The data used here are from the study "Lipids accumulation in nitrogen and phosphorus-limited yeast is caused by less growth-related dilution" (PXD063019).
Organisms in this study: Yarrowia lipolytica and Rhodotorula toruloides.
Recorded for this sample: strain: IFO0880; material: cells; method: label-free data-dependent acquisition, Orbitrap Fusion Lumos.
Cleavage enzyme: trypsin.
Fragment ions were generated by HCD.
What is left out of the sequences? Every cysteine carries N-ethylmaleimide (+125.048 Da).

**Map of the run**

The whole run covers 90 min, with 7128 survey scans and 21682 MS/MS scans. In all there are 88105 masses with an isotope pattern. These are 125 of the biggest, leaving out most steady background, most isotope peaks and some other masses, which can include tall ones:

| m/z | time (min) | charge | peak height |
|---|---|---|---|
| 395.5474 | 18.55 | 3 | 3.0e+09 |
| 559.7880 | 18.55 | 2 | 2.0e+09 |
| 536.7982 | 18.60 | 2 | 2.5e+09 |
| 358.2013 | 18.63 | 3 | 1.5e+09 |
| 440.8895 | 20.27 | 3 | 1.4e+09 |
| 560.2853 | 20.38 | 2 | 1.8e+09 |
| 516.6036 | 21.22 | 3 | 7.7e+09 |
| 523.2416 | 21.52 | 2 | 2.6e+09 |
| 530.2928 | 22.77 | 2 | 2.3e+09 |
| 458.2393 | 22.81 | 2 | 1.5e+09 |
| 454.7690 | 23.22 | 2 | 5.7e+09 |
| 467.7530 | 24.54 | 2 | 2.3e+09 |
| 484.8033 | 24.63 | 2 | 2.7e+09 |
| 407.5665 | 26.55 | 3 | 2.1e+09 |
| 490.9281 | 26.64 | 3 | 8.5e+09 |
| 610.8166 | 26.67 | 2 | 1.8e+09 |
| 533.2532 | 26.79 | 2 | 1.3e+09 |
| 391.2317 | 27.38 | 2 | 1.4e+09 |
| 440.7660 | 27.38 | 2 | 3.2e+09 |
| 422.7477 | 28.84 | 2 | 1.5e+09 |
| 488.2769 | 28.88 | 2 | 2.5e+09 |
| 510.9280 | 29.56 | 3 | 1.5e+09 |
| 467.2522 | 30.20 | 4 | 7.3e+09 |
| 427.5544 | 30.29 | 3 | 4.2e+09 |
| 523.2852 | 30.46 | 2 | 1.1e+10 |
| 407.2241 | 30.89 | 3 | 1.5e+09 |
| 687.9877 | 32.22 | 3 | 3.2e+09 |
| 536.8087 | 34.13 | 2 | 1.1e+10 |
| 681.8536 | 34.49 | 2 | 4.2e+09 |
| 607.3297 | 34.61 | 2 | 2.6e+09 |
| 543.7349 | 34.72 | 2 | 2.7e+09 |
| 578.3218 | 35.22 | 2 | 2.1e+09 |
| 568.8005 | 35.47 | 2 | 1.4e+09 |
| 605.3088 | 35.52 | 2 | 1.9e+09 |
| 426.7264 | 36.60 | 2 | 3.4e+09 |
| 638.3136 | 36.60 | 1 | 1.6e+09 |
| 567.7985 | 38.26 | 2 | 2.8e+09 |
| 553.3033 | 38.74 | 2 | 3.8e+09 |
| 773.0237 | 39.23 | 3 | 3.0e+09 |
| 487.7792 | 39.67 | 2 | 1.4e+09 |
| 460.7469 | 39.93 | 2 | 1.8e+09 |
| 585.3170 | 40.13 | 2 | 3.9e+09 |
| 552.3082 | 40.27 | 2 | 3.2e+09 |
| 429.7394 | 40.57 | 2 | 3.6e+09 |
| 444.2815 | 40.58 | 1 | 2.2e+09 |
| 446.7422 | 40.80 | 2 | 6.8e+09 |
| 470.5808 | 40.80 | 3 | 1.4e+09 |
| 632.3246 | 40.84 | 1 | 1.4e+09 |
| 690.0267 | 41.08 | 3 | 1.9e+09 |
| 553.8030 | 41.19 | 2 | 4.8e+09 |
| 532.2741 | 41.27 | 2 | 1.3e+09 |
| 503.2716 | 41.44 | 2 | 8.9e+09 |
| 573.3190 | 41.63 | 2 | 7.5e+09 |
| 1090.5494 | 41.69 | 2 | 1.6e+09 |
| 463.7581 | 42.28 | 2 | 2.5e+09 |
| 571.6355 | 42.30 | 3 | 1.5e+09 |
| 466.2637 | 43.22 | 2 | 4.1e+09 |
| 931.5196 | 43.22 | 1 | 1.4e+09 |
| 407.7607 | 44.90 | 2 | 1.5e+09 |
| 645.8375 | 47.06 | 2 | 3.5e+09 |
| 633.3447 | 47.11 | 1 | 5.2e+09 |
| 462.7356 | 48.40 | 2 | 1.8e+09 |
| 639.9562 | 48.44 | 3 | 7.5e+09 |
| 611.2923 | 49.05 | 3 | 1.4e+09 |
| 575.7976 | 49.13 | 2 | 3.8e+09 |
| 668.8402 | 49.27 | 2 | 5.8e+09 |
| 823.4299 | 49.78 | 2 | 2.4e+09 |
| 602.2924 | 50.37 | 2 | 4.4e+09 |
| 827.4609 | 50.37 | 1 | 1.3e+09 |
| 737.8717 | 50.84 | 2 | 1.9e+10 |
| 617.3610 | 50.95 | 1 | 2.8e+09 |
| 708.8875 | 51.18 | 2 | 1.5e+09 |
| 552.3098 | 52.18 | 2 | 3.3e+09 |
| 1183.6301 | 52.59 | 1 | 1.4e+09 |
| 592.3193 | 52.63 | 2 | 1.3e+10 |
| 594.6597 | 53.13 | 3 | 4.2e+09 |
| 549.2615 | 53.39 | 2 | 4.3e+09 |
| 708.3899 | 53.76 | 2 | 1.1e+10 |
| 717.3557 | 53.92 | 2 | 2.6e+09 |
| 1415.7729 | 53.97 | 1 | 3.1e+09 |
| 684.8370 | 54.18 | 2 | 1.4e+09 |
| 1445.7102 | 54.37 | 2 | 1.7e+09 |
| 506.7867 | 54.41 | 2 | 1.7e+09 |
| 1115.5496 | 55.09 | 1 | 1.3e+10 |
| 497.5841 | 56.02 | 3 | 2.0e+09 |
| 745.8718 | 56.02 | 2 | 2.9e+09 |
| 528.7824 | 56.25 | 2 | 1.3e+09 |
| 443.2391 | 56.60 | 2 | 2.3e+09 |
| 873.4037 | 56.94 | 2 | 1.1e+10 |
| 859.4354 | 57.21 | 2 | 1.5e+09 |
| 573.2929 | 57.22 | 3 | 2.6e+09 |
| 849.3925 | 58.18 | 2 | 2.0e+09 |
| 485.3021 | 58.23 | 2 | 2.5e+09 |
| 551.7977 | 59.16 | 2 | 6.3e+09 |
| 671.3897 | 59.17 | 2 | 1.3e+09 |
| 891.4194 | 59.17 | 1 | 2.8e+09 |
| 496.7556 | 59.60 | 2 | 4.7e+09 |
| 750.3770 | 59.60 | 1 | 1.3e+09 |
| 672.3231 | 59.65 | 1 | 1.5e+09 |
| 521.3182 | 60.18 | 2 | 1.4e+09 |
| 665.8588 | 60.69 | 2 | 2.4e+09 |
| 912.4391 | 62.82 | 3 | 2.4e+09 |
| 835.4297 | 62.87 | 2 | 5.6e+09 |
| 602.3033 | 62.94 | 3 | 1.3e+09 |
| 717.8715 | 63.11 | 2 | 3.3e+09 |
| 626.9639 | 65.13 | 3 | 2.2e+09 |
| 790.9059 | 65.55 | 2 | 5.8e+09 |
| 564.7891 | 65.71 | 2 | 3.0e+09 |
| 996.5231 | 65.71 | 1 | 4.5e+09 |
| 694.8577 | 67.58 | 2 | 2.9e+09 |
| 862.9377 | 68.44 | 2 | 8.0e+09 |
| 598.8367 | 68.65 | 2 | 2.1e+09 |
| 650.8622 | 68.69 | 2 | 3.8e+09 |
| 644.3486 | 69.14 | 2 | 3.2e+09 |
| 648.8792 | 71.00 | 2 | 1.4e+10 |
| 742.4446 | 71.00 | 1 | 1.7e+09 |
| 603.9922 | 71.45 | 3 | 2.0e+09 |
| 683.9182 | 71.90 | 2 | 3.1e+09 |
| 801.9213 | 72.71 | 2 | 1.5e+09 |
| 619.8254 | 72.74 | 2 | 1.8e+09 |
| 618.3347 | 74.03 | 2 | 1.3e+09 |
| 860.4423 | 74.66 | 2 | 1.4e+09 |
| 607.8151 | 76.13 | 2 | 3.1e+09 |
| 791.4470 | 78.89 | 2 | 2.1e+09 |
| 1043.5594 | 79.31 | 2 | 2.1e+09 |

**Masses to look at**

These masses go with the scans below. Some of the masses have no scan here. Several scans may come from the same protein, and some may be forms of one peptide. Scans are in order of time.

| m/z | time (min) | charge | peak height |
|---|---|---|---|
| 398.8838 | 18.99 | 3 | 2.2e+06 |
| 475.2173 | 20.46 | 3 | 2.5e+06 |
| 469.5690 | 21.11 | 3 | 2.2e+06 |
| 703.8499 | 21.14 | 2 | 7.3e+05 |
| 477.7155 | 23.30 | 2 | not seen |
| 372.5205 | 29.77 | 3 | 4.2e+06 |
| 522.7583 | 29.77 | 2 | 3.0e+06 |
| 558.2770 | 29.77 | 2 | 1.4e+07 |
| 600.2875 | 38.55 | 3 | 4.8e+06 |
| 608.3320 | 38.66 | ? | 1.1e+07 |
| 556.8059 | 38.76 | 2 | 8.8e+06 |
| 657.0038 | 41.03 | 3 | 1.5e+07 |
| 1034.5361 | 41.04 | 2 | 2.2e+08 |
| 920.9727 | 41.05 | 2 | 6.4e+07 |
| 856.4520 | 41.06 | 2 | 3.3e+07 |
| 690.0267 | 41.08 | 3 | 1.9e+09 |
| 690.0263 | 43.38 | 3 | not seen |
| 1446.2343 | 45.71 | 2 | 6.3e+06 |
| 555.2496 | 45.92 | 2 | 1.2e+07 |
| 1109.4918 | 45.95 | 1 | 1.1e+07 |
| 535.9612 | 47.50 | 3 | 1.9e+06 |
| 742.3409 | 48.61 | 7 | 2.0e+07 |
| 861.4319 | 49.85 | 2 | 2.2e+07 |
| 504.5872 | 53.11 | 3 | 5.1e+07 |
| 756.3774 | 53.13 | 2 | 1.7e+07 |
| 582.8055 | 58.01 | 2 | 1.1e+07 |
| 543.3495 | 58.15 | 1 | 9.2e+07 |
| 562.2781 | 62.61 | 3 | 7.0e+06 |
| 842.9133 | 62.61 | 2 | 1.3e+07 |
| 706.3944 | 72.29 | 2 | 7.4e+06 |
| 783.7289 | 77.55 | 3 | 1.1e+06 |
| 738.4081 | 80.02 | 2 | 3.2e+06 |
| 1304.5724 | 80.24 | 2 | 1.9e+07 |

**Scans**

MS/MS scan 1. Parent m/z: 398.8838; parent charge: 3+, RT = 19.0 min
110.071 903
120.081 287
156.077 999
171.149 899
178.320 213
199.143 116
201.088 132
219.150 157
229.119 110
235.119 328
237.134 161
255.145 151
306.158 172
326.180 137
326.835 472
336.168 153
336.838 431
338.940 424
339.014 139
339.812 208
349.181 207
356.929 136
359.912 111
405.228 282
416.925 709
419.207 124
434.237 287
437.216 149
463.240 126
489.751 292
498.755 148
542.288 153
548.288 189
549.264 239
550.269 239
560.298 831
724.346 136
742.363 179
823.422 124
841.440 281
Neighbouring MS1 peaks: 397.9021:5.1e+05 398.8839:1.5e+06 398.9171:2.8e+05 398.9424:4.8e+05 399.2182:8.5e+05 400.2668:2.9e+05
Putative peptide: VVEAVHPHAVH
Reliability: 99%
Annotation: 110.071 = H immonium; 156.077 = y1; 171.149 = a2; 199.143 = b2; 201.088 = int. EA; 229.119 = int. VE; 235.119 = int. HP; 237.134 = y2-H2O; 255.145 = y2; 306.158 = int. PHA; 326.180 = y3; 349.181 = y6^2+; 405.228 = int. AVHP; 434.237 = y8^2+; 437.216 = int. EAVH; 463.240 = y4; 489.751 = y9-H2O^2+; 498.755 = y9^2+; 548.288 = y10^2+; 560.298 = y5

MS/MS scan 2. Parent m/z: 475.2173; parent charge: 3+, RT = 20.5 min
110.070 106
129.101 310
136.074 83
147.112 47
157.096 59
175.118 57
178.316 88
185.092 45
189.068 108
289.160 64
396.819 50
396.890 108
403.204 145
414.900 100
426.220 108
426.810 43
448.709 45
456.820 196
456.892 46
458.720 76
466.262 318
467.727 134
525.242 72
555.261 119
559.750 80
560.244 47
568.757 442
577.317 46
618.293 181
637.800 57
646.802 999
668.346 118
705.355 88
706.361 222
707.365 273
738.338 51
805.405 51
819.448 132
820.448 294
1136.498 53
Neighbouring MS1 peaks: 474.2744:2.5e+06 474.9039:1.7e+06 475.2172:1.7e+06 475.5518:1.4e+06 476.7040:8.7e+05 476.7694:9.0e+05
Putative peptide: MGVSDEHLEHNR
Reliability: 99%
Annotation: 110.070 = H immonium; 129.101 = int. GV-CO; 157.096 = int. GV; 175.118 = y1; 189.068 = b2; 289.160 = y2; 403.204 = y6^2+; 426.220 = y3; 458.720 = y7-H2O^2+; 467.727 = y7^2+; 525.242 = y8^2+; 555.261 = y4; 559.750 = y9-H2O^2+; 560.244 = y9-NH3^2+; 568.757 = y9^2+; 618.293 = y10^2+; 637.800 = y11-H2O^2+; 646.802 = y11^2+; 668.346 = y5; 805.405 = y6; 1136.498 = y9

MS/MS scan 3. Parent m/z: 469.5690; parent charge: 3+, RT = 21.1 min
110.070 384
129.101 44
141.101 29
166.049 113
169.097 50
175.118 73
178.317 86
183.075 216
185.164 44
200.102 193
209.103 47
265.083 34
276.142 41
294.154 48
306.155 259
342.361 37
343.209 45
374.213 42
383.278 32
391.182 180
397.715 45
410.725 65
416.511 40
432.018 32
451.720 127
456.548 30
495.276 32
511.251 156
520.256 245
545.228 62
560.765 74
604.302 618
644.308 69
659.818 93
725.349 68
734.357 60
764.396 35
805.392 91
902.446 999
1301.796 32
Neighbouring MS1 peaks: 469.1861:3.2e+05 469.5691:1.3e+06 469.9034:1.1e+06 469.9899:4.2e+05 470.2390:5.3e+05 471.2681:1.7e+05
Putative peptide: AQPAHPASSWQAR
Reliability: 98%
Annotation: 110.070 = H immonium; 141.101 = int. PA-CO; 169.097 = int. PA; 175.118 = y1; 183.075 = b2-NH3; 200.102 = b2; 209.103 = int. AH; 306.155 = int. PAH; 374.213 = y3; 451.720 = y8^2+; 511.251 = y9-H2O^2+; 520.256 = y9^2+; 604.302 = y11^2+; 659.818 = y12-NH3^2+; 734.357 = y6; 805.392 = y7; 902.446 = y8

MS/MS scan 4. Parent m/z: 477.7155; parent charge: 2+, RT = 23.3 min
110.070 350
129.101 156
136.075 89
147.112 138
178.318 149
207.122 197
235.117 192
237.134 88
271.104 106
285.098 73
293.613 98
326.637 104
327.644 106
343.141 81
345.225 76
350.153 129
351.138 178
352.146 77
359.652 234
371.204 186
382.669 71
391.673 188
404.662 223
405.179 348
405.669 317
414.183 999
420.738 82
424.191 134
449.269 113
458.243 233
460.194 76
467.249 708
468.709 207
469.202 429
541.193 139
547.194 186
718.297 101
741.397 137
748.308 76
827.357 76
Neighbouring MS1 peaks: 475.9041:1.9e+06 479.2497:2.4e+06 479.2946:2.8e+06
Putative peptide: not identified

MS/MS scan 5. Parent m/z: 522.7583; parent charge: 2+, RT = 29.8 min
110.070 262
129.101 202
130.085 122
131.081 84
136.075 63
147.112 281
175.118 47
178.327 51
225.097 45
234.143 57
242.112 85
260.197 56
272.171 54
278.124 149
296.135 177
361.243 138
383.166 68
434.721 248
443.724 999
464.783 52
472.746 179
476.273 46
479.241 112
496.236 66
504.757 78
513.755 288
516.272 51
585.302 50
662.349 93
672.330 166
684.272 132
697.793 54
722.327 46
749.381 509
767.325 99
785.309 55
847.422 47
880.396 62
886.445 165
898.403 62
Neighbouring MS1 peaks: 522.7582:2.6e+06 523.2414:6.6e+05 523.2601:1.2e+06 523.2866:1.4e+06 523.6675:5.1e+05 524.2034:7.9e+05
Putative peptide: SAHSWDTLK
Reliability: 99%
Annotation: 110.070 = H immonium; 129.101 = y1-H2O; 130.085 = y1-NH3; 131.081 = a2; 147.112 = y1; 225.097 = int. HS; 260.197 = y2; 278.124 = b3-H2O; 296.135 = b3; 361.243 = y3; 383.166 = b4; 434.721 = y7-H2O^2+; 443.724 = y7^2+; 476.273 = y4; 479.241 = y8^2+; 513.755 = precursor-H2O^2+; 662.349 = y5; 684.272 = b6; 749.381 = y6; 880.396 = b8-H2O; 886.445 = y7; 898.403 = b8

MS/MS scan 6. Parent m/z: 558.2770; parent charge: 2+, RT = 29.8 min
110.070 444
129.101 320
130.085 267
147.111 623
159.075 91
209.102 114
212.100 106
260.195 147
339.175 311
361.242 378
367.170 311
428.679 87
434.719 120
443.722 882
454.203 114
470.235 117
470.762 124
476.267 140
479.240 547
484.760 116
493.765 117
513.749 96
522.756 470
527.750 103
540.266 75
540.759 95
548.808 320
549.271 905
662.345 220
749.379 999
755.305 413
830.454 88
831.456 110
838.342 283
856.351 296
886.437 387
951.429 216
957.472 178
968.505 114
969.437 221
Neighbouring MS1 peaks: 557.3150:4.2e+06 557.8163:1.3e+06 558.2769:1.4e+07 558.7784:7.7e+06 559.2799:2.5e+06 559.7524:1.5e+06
Compared with scan 5, this peptide measures about 71.04 Da heavier. The two peak together, so the shorter may have broken off the longer in the ion source. Recurring here: that scan's y2, y3, y4, y5, y6, y7, y7^2+ and y8^2+. Moved by the same mass: that scan's b3 to 367.170 (b4 here), b4 to 454.203 (b5 here), b6 to 755.305 (b7 here), b8 to 969.437 (b9 here).
Putative peptide: ASAHSWDTLK
Reliability: 99%
Annotation: 110.070 = H immonium; 129.101 = y1-H2O; 130.085 = y1-NH3; 147.111 = y1; 159.075 = b2; 209.102 = int. AH; 212.100 = b3-H2O; 260.195 = y2; 339.175 = a4; 361.242 = y3; 367.170 = b4; 428.679 = b8^2+; 434.719 = y7-H2O^2+; 443.722 = y7^2+; 454.203 = b5; 470.235 = y8-H2O^2+; 476.267 = y4; 479.240 = y8^2+; 513.749 = y9-H2O^2+; 522.756 = y9^2+; 549.271 = precursor-H2O^2+; 662.345 = y5; 749.379 = y6; 755.305 = b7; 838.342 = b8-H2O; 856.351 = b8; 886.437 = y7; 951.429 = b9-H2O; 957.472 = y8; 969.437 = b9

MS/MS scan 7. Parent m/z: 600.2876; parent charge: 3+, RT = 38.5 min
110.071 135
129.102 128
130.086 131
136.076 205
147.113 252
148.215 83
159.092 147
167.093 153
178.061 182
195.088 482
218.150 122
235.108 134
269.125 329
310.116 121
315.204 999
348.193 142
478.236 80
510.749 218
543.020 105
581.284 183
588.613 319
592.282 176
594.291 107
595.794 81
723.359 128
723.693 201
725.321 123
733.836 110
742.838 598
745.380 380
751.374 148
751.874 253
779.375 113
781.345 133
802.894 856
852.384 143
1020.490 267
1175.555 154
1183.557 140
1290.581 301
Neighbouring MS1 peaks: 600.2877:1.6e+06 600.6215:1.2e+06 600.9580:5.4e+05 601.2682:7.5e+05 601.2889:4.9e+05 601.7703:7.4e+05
Putative peptide: GHDVRPAASEYWDPAK
Reliability: 90%
Annotation: 110.071 = H immonium; 129.102 = y1-H2O; 130.086 = y1-NH3; 136.076 = Y immonium; 147.113 = y1; 159.092 = W immonium; 167.093 = a2; 195.088 = b2; 218.150 = y2; 310.116 = b3; 315.204 = y3; 510.749 = b10^2+; 581.284 = y15^3+; 592.282 = b11^2+; 594.291 = precursor-H2O^3+; 733.836 = b13-H2O^2+; 742.838 = b13^2+; 745.380 = y13^2+; 779.375 = y6; 802.894 = y14^2+; 1020.490 = b10; 1183.557 = b11

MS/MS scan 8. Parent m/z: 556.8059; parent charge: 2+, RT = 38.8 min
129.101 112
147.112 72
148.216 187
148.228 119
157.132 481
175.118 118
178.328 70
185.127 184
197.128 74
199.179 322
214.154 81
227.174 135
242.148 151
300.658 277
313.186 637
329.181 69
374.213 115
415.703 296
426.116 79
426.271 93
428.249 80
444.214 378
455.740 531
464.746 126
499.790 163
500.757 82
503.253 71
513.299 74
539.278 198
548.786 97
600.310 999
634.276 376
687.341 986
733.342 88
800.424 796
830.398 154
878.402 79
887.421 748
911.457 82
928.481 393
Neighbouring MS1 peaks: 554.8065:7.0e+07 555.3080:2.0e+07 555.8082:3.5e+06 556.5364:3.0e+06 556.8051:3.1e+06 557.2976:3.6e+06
Putative peptide: AIQLSPEGAAR
Reliability: 99%
Annotation: 157.132 = a2; 175.118 = y1; 185.127 = b2; 214.154 = int. IQ-CO; 242.148 = int. IQ; 300.658 = y6^2+; 313.186 = b3; 329.181 = int. QLS; 374.213 = y4; 426.271 = b4; 455.740 = y9-H2O^2+; 464.746 = y9^2+; 503.253 = y5; 513.299 = b5; 600.310 = y6; 687.341 = y7; 800.424 = y8; 911.457 = y9-NH3; 928.481 = y9

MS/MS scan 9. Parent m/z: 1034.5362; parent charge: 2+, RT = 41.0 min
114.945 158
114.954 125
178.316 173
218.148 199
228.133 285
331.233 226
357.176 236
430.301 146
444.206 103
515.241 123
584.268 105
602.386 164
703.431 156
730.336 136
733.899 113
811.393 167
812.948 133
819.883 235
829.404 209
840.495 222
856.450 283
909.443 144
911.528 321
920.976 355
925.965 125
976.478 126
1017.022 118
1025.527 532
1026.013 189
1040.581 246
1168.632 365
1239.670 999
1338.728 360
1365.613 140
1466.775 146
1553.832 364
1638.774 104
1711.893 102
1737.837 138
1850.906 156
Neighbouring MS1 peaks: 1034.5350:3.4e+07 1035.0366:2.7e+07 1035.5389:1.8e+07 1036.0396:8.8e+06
Putative peptide: VQESASQVAQEAHTTAVIAK
Reliability: 99%
Annotation: 218.148 = y2; 228.133 = b2; 331.233 = y3; 357.176 = b3; 430.301 = y4; 444.206 = b4; 515.241 = b5; 584.268 = b6-H2O; 602.386 = y6; 703.431 = y7; 730.336 = b7; 733.899 = y14^2+; 811.393 = b8-H2O; 812.948 = y16^2+; 819.883 = b16^2+; 829.404 = b8; 840.495 = y8; 856.450 = y17^2+; 911.528 = y9; 920.976 = y18^2+; 925.965 = b18^2+; 976.478 = y19-NH3^2+; 1025.527 = precursor-H2O^2+; 1026.013 = precursor-NH3^2+; 1040.581 = y10; 1168.632 = y11; 1239.670 = y12; 1338.728 = y13; 1365.613 = b13; 1466.775 = y14; 1553.832 = y15; 1638.774 = b16; 1711.893 = y17; 1737.837 = b17; 1850.906 = b18

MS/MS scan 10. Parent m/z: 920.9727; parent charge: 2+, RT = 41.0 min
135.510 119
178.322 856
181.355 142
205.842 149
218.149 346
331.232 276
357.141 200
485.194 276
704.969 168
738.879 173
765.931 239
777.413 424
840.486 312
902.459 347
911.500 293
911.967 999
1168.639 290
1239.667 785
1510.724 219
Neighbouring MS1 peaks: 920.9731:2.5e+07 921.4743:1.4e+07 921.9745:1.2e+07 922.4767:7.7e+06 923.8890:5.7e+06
Compared with scan 9, this peptide measures about 227.13 Da lighter. The two peak together, so the shorter may have broken off the longer in the ion source. Shared peaks include that scan's y2, y3, y8, y11 and y12. Moved by the same mass: that scan's b17 to 1510.724 (b15 here).
Putative peptide: ESASQVAQEAHTTAVIAK
Reliability: 90%
Annotation: 218.149 = y2; 331.232 = y3; 357.141 = b4-H2O; 485.194 = b5-H2O; 777.413 = y15^2+; 840.486 = y8; 911.967 = precursor-H2O^2+; 1168.639 = y11; 1239.667 = y12; 1510.724 = b15

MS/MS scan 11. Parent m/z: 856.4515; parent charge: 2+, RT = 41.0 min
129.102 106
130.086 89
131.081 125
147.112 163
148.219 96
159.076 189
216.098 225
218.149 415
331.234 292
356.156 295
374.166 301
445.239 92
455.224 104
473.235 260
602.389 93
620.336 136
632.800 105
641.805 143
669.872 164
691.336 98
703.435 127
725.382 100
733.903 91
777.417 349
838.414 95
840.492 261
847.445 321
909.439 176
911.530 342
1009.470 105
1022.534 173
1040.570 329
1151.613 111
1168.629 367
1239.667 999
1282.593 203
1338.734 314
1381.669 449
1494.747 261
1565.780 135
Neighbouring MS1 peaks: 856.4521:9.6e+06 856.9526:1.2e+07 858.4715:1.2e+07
Compared with scan 10, this peptide measures about 129.04 Da lighter. The two peak together, so the shorter may have broken off the longer in the ion source. Shared peaks include scan 10's y2, y3, y8, y11, y12 and y15^2+. Moved by the same mass: scan 10's b15 to 1381.669 (b14 here).
Putative peptide: SASQVAQEAHTTAVIAK
Reliability: 99%
Annotation: 129.102 = y1-H2O; 130.086 = y1-NH3; 131.081 = a2; 147.112 = y1; 159.076 = b2; 216.098 = int. SQ; 218.149 = y2; 331.234 = y3; 356.156 = b4-H2O; 374.166 = b4; 445.239 = a5; 455.224 = b5-H2O; 473.235 = b5; 602.389 = y6; 620.336 = y12^2+; 632.800 = b13-H2O^2+; 641.805 = b13^2+; 669.872 = y13^2+; 691.336 = b14^2+; 703.435 = y7; 725.382 = y14-NH3^2+; 733.903 = y14^2+; 777.417 = y15^2+; 840.492 = y8; 847.445 = precursor-H2O^2+; 911.530 = y9; 1009.470 = b10; 1040.570 = y10; 1151.613 = y11-NH3; 1168.629 = y11; 1239.667 = y12; 1282.593 = b13; 1338.734 = y13; 1381.669 = b14; 1494.747 = b15; 1565.780 = b16

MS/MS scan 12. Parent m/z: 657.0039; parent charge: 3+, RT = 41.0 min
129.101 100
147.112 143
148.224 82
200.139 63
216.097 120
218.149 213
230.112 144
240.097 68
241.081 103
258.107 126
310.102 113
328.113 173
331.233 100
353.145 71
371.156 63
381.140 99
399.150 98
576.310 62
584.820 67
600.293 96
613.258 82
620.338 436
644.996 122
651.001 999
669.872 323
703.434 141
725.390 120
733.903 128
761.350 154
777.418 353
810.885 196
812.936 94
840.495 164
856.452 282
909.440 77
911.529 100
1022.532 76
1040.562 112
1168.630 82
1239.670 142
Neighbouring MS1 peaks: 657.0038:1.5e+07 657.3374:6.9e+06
Against scan 9, this peptide measures about 99.07 Da lighter. The two peak together, so the shorter may have broken off the longer in the ion source. Shared peaks include scan 9's y7, y8, y9, y11, y12, y14^2+, y16^2+ and y17^2+. Moved by the same mass: that scan's b3 to 258.107 (b2 here).
Putative peptide: QESASQVAQEAHTTAVIAK
Reliability: 99%
Annotation: 129.101 = y1-H2O; 147.112 = y1; 200.139 = y2-H2O; 216.097 = int. SQ; 218.149 = y2; 230.112 = a2; 240.097 = b2-H2O; 241.081 = b2-NH3; 258.107 = b2; 328.113 = b3-NH3; 331.233 = y3; 399.150 = b4-NH3; 576.310 = y11-NH3^2+; 584.820 = y11^2+; 613.258 = b6-H2O; 620.338 = y12^2+; 651.001 = precursor-H2O^3+; 669.872 = y13^2+; 703.434 = y7; 725.390 = y14-NH3^2+; 733.903 = y14^2+; 761.350 = b15-H2O^2+; 777.418 = y15^2+; 810.885 = b16-H2O^2+; 812.936 = y16^2+; 840.495 = y8; 856.452 = y17^2+; 911.529 = y9; 1168.630 = y11; 1239.670 = y12

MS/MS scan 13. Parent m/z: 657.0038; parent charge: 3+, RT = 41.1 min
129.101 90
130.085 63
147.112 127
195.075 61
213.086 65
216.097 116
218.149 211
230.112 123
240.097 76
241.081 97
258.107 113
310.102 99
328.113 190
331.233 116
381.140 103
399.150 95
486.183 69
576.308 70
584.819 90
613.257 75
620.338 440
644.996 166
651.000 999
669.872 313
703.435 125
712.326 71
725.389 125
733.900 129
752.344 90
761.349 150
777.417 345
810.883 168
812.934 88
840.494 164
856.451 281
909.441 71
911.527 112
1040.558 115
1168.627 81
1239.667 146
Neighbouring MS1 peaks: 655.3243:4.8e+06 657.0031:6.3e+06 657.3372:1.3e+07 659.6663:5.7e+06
The same precursor as scan 12 and at about the same time. The peaks in common include scan 12's y11^2+, y12, y12^2+, y13^2+, y14^2+, y15^2+, y16^2+ and y17^2+.
Putative peptide: QESASQVAQEAHTTAVIAK
Reliability: 99%
Annotation: 129.101 = y1-H2O; 130.085 = y1-NH3; 147.112 = y1; 216.097 = int. SQ; 218.149 = y2; 230.112 = a2; 240.097 = b2-H2O; 241.081 = b2-NH3; 258.107 = b2; 328.113 = b3-NH3; 331.233 = y3; 399.150 = b4-NH3; 486.183 = b5-NH3; 576.308 = y11-NH3^2+; 584.819 = y11^2+; 613.257 = b6-H2O; 620.338 = y12^2+; 651.000 = precursor-H2O^3+; 669.872 = y13^2+; 703.435 = y7; 712.326 = b7-H2O; 725.389 = y14-NH3^2+; 733.900 = y14^2+; 761.349 = b15-H2O^2+; 777.417 = y15^2+; 810.883 = b16-H2O^2+; 812.934 = y16^2+; 840.494 = y8; 856.451 = y17^2+; 911.527 = y9; 1168.627 = y11; 1239.667 = y12

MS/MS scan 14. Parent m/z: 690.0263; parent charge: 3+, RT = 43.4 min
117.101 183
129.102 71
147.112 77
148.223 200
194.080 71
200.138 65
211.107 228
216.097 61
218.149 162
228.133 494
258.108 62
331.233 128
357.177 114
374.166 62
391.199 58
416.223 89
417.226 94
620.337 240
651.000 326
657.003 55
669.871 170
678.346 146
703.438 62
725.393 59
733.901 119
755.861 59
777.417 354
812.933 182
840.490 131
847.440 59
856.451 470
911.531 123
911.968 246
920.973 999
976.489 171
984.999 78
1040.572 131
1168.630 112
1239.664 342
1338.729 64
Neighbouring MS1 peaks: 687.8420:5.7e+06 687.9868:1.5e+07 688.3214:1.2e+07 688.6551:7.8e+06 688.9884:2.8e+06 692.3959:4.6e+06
Same neutral mass as scan 9, at another charge, but 2 min later. Recurring here: that scan's y10, y11, y12, y13, y14^2+, y16^2+, y17^2+ and y18^2+.
Putative peptide: VQESASQVAQEAHTTAVIAK
Reliability: 99%
Annotation: 129.102 = y1-H2O; 147.112 = y1; 200.138 = a2; 211.107 = b2-NH3; 216.097 = int. SQ; 218.149 = y2; 228.133 = b2; 258.108 = int. QE; 331.233 = y3; 357.177 = b3; 374.166 = int. SASQ; 620.337 = y12^2+; 657.003 = y19^3+; 669.871 = y13^2+; 703.438 = y7; 725.393 = y14-NH3^2+; 733.901 = y14^2+; 777.417 = y15^2+; 812.933 = y16^2+; 840.490 = y8; 847.440 = y17-H2O^2+; 856.451 = y17^2+; 911.531 = y9; 911.968 = y18-H2O^2+; 920.973 = y18^2+; 976.489 = y19-NH3^2+; 984.999 = y19^2+; 1040.572 = y10; 1168.630 = y11; 1239.664 = y12; 1338.729 = y13

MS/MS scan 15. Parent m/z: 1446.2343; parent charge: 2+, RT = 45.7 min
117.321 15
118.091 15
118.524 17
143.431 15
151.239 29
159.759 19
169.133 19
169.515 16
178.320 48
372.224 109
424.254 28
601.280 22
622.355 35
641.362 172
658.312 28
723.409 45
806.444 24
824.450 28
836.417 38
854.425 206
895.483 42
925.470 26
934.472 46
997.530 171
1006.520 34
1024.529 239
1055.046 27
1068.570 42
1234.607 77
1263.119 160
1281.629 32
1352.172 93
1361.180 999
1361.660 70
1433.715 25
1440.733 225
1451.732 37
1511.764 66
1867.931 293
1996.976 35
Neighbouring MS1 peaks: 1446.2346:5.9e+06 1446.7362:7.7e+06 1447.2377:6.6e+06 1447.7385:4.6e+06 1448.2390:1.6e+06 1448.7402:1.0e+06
Putative peptide: AVPVGPTTTAQ(deam)PGTTAPSSTAPASTPATPQK
Reliability: 90%
Annotation: 372.224 = y3; 424.254 = b5; 601.280 = int. PTTTAQ(deam); 622.355 = b7; 641.362 = y6; 723.409 = b8; 806.444 = b9-H2O; 824.450 = b9; 895.483 = b10; 925.470 = y20-H2O^2+; 934.472 = y20^2+; 997.530 = y10; 1006.520 = b11-H2O; 1024.529 = b11; 1068.570 = y11; 1234.607 = y26^2+; 1263.119 = y27^2+; 1352.172 = y29-H2O^2+; 1361.180 = y29^2+; 1433.715 = b16-H2O; 1440.733 = y15; 1451.732 = b16; 1511.764 = y16; 1867.931 = y20; 1996.976 = y21

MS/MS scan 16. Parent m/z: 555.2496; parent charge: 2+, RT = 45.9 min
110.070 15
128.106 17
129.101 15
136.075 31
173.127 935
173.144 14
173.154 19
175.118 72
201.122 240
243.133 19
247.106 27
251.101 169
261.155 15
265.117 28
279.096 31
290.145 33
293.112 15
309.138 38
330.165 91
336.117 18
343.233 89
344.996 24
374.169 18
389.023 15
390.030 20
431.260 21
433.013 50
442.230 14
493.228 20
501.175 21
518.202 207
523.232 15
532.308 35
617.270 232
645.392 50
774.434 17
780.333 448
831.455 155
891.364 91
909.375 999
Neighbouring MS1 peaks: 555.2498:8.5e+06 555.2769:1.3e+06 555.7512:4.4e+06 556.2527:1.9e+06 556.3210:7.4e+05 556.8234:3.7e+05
Putative peptide: SIEYVCDR
Reliability: 99%
Annotation: 136.075 = Y immonium; 173.127 = a2; 175.118 = y1; 201.122 = b2; 243.133 = int. IE; 265.117 = int. EY-CO; 290.145 = y2; 293.112 = int. EY; 309.138 = y4^2+; 330.165 = b3; 493.228 = b4; 501.175 = y3-NH3; 518.202 = y3; 617.270 = y4; 780.333 = y5; 891.364 = y6-H2O; 909.375 = y6
Probably co-isolated: DYGELTGLNK [z=2] - 261.155 = y2; 279.096 = b2; 336.117 = b3; 431.260 = y4; 532.308 = y5; 645.392 = y6; 774.434 = y7; 831.455 = y8

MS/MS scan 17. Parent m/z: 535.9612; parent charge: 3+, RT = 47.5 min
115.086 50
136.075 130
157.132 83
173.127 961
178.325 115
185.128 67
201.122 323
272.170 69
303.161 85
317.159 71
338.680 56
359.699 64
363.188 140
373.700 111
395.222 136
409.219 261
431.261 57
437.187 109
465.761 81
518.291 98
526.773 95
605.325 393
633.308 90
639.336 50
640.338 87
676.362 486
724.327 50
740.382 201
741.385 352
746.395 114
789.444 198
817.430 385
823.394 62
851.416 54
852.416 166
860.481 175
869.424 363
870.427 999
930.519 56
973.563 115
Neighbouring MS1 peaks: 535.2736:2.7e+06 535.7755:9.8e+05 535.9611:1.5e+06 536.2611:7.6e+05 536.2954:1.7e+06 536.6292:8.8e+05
Putative peptide: GHNQPVLALASSGNIK
Reliability: 99%
Annotation: 157.132 = int. LA-CO; 185.128 = int. LA; 317.159 = b6^2+; 338.680 = y7^2+; 373.700 = b7^2+; 395.222 = y8^2+; 409.219 = b8^2+; 431.261 = y4; 437.187 = b4; 465.761 = b9^2+; 518.291 = y5; 605.325 = y6; 633.308 = b6; 676.362 = y7; 746.395 = b7; 789.444 = y8; 817.430 = b8; 860.481 = y9; 930.519 = b9; 973.563 = y10

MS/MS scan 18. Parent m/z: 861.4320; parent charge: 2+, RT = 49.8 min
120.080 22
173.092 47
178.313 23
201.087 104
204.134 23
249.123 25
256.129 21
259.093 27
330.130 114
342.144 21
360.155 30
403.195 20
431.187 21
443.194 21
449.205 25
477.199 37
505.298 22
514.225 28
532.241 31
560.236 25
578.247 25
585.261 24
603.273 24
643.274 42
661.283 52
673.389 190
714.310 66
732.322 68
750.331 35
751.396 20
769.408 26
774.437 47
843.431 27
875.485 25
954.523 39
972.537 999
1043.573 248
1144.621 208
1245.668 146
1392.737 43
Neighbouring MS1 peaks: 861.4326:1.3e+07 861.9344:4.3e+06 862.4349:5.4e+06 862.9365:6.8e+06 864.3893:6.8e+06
Putative peptide: AEQ(deam)FTTAPTTPASTLGK
Reliability: 99%
Annotation: 120.080 = F immonium; 173.092 = a2; 201.087 = b2; 204.134 = y2; 249.123 = int. FT; 256.129 = int. PAS; 259.093 = int. EQ(deam); 330.130 = b3; 449.205 = a4; 477.199 = b4; 505.298 = y5; 560.236 = b5-H2O; 578.247 = b5; 661.283 = b6-H2O; 673.389 = y7; 732.322 = b7-H2O; 750.331 = b7; 774.437 = y8; 875.485 = y9; 954.523 = y10-H2O; 972.537 = y10; 1043.573 = y11; 1144.621 = y12; 1245.668 = y13; 1392.737 = y14

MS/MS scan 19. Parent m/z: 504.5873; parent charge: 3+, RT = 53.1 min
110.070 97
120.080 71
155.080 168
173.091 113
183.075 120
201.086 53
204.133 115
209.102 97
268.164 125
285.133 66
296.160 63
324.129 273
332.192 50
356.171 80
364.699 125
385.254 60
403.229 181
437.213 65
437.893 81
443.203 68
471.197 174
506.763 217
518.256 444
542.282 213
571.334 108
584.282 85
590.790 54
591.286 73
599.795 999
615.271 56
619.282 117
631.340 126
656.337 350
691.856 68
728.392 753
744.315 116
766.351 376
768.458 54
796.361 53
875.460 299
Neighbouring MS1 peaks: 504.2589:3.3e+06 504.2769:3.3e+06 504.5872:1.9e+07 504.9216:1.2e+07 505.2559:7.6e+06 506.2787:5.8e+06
Putative peptide: EAIDAHFPLDAQGK
Reliability: 99%
Annotation: 110.070 = H immonium; 120.080 = F immonium; 173.091 = a2; 183.075 = b2-H2O; 201.086 = b2; 204.133 = y2; 209.102 = int. AH; 285.133 = int. HF; 296.160 = b3-H2O; 324.129 = int. DAH; 332.192 = y3; 356.171 = int. AHF; 364.699 = y7^2+; 403.229 = y4; 437.213 = int. IDAH; 437.893 = y12^3+; 471.197 = int. DAHF; 506.763 = y9^2+; 518.256 = y5; 542.282 = y10^2+; 590.790 = b11^2+; 591.286 = y11-NH3^2+; 599.795 = y11^2+; 619.282 = b6-H2O; 631.340 = y6; 656.337 = y12^2+; 691.856 = y13^2+; 728.392 = y7; 766.351 = b7-H2O; 875.460 = y8
Probably co-isolated: RAEEEEPVWPLR [z=3] - 385.254 = y3; 571.334 = y4; 615.271 = b5; 744.315 = b6

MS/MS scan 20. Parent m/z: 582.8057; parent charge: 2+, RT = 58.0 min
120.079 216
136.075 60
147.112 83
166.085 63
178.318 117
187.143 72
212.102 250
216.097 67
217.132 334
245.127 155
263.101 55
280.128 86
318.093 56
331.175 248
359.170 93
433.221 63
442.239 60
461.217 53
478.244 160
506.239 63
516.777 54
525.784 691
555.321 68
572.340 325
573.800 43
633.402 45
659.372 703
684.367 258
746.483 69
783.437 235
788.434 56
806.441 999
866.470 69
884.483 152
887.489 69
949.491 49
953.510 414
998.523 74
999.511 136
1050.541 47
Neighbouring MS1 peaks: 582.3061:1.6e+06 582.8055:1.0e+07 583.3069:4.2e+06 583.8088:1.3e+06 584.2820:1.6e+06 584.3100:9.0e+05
Putative peptide: GGPFFSPNTLK
Reliability: 99%
Annotation: 120.079 = F immonium; 147.112 = y1; 212.102 = b3; 216.097 = int. NT; 217.132 = int. PF-CO; 245.127 = int. PF; 331.175 = a4; 359.170 = b4; 478.244 = a5; 506.239 = b5; 516.777 = y9-H2O^2+; 525.784 = y9^2+; 572.340 = y5; 573.800 = precursor-H2O^2+; 659.372 = y6; 788.434 = y7-H2O; 806.441 = y7; 953.510 = y8

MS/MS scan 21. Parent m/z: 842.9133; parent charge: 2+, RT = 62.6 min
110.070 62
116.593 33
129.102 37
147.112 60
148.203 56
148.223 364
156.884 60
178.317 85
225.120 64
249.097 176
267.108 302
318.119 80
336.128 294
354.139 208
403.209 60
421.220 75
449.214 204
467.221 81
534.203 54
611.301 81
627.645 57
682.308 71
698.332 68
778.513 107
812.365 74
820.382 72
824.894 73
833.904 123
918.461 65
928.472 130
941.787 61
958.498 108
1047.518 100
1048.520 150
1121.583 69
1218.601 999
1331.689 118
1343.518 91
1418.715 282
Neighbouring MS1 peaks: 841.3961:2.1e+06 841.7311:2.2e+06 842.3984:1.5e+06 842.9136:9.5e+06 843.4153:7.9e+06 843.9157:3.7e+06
Putative peptide: EHSLPYFLSTEYAK
Reliability: 99%
Annotation: 110.070 = H immonium; 129.102 = y1-H2O; 147.112 = y1; 249.097 = b2-H2O; 267.108 = b2; 336.128 = b3-H2O; 354.139 = b3; 449.214 = b4-H2O; 467.221 = b4; 611.301 = y5; 698.332 = y6; 833.904 = precursor-H2O^2+; 1218.601 = y10; 1331.689 = y11; 1418.715 = y12

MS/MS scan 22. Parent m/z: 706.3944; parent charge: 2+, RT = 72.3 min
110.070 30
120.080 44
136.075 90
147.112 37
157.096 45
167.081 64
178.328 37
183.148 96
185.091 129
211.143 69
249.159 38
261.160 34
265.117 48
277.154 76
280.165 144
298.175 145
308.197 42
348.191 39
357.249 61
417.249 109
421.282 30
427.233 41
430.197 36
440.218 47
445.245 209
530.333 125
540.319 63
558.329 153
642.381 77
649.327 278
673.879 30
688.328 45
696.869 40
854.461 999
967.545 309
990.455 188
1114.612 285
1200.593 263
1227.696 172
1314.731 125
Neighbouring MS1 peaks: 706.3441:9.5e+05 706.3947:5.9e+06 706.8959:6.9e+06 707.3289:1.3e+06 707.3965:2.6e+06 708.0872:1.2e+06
Putative peptide: PSLFLPDSPTPIK
Reliability: 80%
Also possible: PSLFLPDSPTPLK (20%)
These differ only by I and L, which have the same mass.
Annotation (best match): 120.080 = F immonium; 147.112 = y1; 157.096 = a2; 167.081 = b2-H2O; 183.148 = int. LP-CO; 185.091 = b2; 211.143 = int. LP; 261.160 = int. LF; 280.165 = b3-H2O; 298.175 = b3; 348.191 = int. SLF; 357.249 = y3; 417.249 = a4; 427.233 = b4-H2O; 445.245 = b4; 530.333 = a5; 540.319 = b5-H2O; 558.329 = b5; 642.381 = y6; 854.461 = y8; 967.545 = y9; 1114.612 = y10; 1227.696 = y11; 1314.731 = y12

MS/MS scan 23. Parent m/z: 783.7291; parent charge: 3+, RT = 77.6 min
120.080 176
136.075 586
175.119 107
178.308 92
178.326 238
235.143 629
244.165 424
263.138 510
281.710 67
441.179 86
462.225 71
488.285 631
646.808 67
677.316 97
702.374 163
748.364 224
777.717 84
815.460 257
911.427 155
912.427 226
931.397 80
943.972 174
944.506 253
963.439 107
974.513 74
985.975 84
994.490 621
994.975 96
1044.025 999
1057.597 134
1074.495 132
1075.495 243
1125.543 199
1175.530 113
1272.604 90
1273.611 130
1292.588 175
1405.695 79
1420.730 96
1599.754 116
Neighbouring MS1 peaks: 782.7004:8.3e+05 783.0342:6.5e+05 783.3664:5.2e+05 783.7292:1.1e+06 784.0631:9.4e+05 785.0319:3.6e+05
Putative peptide: VYVTSQNHQ(deam)YALELVDPFPK
Reliability: 80%
Also possible: VYVTSQN(deam)HQYALELVDPFPK (10%); VYVTSQ(deam)NHQYALELVDPFPK (5%)
Localization is not certain.
Annotation (best match): 120.080 = F immonium; 136.075 = Y immonium; 235.143 = a2; 244.165 = y2; 263.138 = b2; 488.285 = y4; 702.374 = y6; 777.717 = precursor-H2O^3+; 815.460 = y7; 911.427 = b8-H2O; 912.427 = b8-NH3; 943.972 = y16^2+; 944.506 = y8; 985.975 = y17-NH3^2+; 994.490 = y17^2+; 1044.025 = y18^2+; 1057.597 = y9; 1125.543 = y19^2+; 1292.588 = b11; 1420.730 = y12

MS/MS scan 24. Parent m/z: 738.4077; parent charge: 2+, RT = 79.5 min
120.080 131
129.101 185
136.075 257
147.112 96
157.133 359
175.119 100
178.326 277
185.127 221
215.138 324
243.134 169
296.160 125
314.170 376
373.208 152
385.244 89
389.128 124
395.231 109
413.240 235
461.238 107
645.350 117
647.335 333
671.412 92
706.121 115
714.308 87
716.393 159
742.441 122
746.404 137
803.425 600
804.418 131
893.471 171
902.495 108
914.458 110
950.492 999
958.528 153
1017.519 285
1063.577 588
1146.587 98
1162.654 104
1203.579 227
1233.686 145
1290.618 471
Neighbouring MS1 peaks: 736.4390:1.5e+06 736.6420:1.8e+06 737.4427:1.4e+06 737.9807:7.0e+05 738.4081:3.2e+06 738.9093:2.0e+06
Putative peptide: EIAVIGFVGGSDLAK
Reliability: 99%
Annotation: 120.080 = F immonium; 129.101 = y1-H2O; 147.112 = y1; 157.133 = int. IA-CO; 185.127 = int. IA; 215.138 = a2; 243.134 = b2; 296.160 = b3-H2O; 314.170 = b3; 385.244 = a4; 395.231 = b4-H2O; 413.240 = b4; 647.335 = y7; 746.404 = y8; 893.471 = y9; 950.492 = y10; 1063.577 = y11; 1162.654 = y12; 1233.686 = y13

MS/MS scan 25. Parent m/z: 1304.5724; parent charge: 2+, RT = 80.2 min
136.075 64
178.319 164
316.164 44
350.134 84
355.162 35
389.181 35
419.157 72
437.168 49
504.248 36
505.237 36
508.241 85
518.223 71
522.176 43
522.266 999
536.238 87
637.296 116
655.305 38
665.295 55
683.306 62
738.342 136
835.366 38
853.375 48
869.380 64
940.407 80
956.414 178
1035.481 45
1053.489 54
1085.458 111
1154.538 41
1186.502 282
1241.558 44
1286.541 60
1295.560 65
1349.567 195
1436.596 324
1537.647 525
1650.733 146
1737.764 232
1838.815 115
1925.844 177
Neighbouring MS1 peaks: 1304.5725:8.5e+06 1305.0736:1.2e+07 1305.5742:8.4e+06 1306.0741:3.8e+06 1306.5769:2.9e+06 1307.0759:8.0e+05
Putative peptide: YGESVFSTSITSYTESMTDPSYR
Reliability: 99%
Annotation: 136.075 = Y immonium; 350.134 = b3; 419.157 = b4-H2O; 437.168 = b4; 505.237 = y4-NH3; 508.241 = a5; 518.223 = b5-H2O; 522.266 = y4; 536.238 = b5; 637.296 = y5; 655.305 = a6; 665.295 = b6-H2O; 683.306 = b6; 738.342 = y6; 853.375 = b8-H2O; 869.380 = y7; 940.407 = b9-H2O; 956.414 = y8; 1053.489 = b10-H2O; 1085.458 = y9; 1154.538 = b11-H2O; 1186.502 = y10; 1241.558 = b12-H2O; 1295.560 = precursor-H2O^2+; 1349.567 = y11; 1436.596 = y12; 1537.647 = y13; 1650.733 = y14; 1737.764 = y15; 1838.815 = y16; 1925.844 = y17

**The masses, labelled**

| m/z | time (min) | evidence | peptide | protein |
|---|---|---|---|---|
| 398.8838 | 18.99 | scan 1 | VVEAVHPHAVH | AMP-activated protein kinase glycogen-binding domain-containing protein (A0A2T0A9D1) |
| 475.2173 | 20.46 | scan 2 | MGVSDEHLEHNR | Long-chain-alcohol oxidase (A0A0K3CSI3) |
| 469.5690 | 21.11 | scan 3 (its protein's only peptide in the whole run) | AQPAHPASSWQAR | TERF2-interacting telomeric protein 1 Myb domain-containing protein (A0A2T0A7J1) (rests on one peptide) |
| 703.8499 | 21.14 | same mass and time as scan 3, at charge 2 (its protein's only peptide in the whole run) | AQPAHPASSWQAR | TERF2-interacting telomeric protein 1 Myb domain-containing protein (A0A2T0A7J1) (rests on one peptide) |
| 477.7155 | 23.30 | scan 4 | not assigned | - |
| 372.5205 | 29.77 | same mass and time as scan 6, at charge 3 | ASAHSWDTLK | TFIID and SAGA subunit (A0A2T0AEN7) |
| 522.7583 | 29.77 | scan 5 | SAHSWDTLK | TFIID and SAGA subunit (A0A2T0AEN7) |
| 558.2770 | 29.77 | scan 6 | ASAHSWDTLK | TFIID and SAGA subunit (A0A2T0AEN7) |
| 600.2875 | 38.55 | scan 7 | GHDVRPAASEYWDPAK | Carbamoyl phosphate synthase arginine-specific small chain (A0A0K3C8U1) |
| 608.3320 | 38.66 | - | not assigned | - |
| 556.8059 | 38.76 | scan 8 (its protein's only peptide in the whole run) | AIQLSPEGAAR | BY PROTMAP: gi|342321487|gb|EGU13420.1| Proteophosphoglycan 5 [Rhodotorula glutinis ATCC 204091] (A0A0K3CI96) (rests on one peptide) |
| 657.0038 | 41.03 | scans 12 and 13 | QESASQVAQEAHTTAVIAK | AMP-activated protein kinase glycogen-binding domain-containing protein (A0A2T0A9D1) |
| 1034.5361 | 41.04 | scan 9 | VQESASQVAQEAHTTAVIAK | AMP-activated protein kinase glycogen-binding domain-containing protein (A0A2T0A9D1) |
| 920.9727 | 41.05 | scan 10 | ESASQVAQEAHTTAVIAK | AMP-activated protein kinase glycogen-binding domain-containing protein (A0A2T0A9D1) |
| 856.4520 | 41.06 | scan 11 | SASQVAQEAHTTAVIAK | AMP-activated protein kinase glycogen-binding domain-containing protein (A0A2T0A9D1) |
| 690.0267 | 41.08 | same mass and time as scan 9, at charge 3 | VQESASQVAQEAHTTAVIAK | AMP-activated protein kinase glycogen-binding domain-containing protein (A0A2T0A9D1) |
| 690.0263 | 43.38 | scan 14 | VQESASQVAQEAHTTAVIAK | AMP-activated protein kinase glycogen-binding domain-containing protein (A0A2T0A9D1) |
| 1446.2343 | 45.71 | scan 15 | AVPVGPTTTAQ(deam)PGTTAPSSTAPASTPATPQK | AMP-activated protein kinase glycogen-binding domain-containing protein (A0A2T0A9D1) |
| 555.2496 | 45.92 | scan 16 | SIEYVCDR | Long-chain-alcohol oxidase (A0A0K3CSI3) |
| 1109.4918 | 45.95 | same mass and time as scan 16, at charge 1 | SIEYVCDR | Long-chain-alcohol oxidase (A0A0K3CSI3) |
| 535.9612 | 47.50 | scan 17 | GHNQPVLALASSGNIK | Carbamoyl phosphate synthase arginine-specific small chain (A0A0K3C8U1) |
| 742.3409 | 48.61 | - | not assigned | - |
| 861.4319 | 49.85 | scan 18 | AEQ(deam)FTTAPTTPASTLGK | AMP-activated protein kinase glycogen-binding domain-containing protein (A0A2T0A9D1) |
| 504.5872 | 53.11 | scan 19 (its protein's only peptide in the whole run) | EAIDAHFPLDAQGK | ornithine decarboxylase (A0A061BDG6) (rests on one peptide) |
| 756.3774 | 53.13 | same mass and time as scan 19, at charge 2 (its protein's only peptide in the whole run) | EAIDAHFPLDAQGK | ornithine decarboxylase (A0A061BDG6) (rests on one peptide) |
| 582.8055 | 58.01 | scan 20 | GGPFFSPNTLK | Glutathione S-transferase (A0A0K3C7D6) |
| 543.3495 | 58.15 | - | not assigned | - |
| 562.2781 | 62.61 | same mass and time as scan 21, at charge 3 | EHSLPYFLSTEYAK | Long-chain-alcohol oxidase (A0A0K3CSI3) |
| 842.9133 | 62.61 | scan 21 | EHSLPYFLSTEYAK | Long-chain-alcohol oxidase (A0A0K3CSI3) |
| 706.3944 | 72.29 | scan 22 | PSLFLPDSPTPIK (I or L uncertain) | Glutathione S-transferase (A0A0K3C7D6) |
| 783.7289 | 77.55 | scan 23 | VYVTSQNHQ(deam)YALELVDPFPK (site uncertain) | Carbamoyl phosphate synthase arginine-specific small chain (A0A0K3C8U1) |
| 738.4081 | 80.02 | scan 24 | EIAVIGFVGGSDLAK | Phosphomannomutase (A0A061ANC2) |
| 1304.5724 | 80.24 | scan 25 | YGESVFSTSITSYTESMTDPSYR | Carbamoyl phosphate synthase arginine-specific small chain (A0A0K3C8U1) |

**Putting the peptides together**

- Scans 1, 9, 10, 11, 12, 13, 14, 15 and 18: 7 peptides of AMP-activated protein kinase glycogen-binding domain-containing protein (AAT19DRAFT_14961, A0A2T0A9D1). These scans cover residues 252-271, 400-410 and 668-715 of its 760 residues.
- Scans 2, 16 and 21: 3 peptides of Long-chain-alcohol oxidase (FGENESH: predicted gene_12.167, A0A0K3CSI3). These scans cover residues 289-322 of its 721 residues.
- Scans 5 and 6: 2 peptides of TFIID and SAGA subunit (AAT19DRAFT_13475, A0A2T0AEN7). These scans cover residues 1830-1839 of its 1967 residues.
- Scans 7, 17, 23 and 25: 4 peptides of Carbamoyl phosphate synthase arginine-specific small chain (FGENESH: predicted gene_3.481, A0A0K3C8U1). These scans cover residues 61-83, 184-199, 320-335 and 339-358 of its 441 residues.
- Scans 20 and 22: 2 peptides of Glutathione S-transferase (FGENESH: predicted gene_1.453, A0A0K3C7D6). These scans cover residues 16-26 and 91-103 of its 267 residues.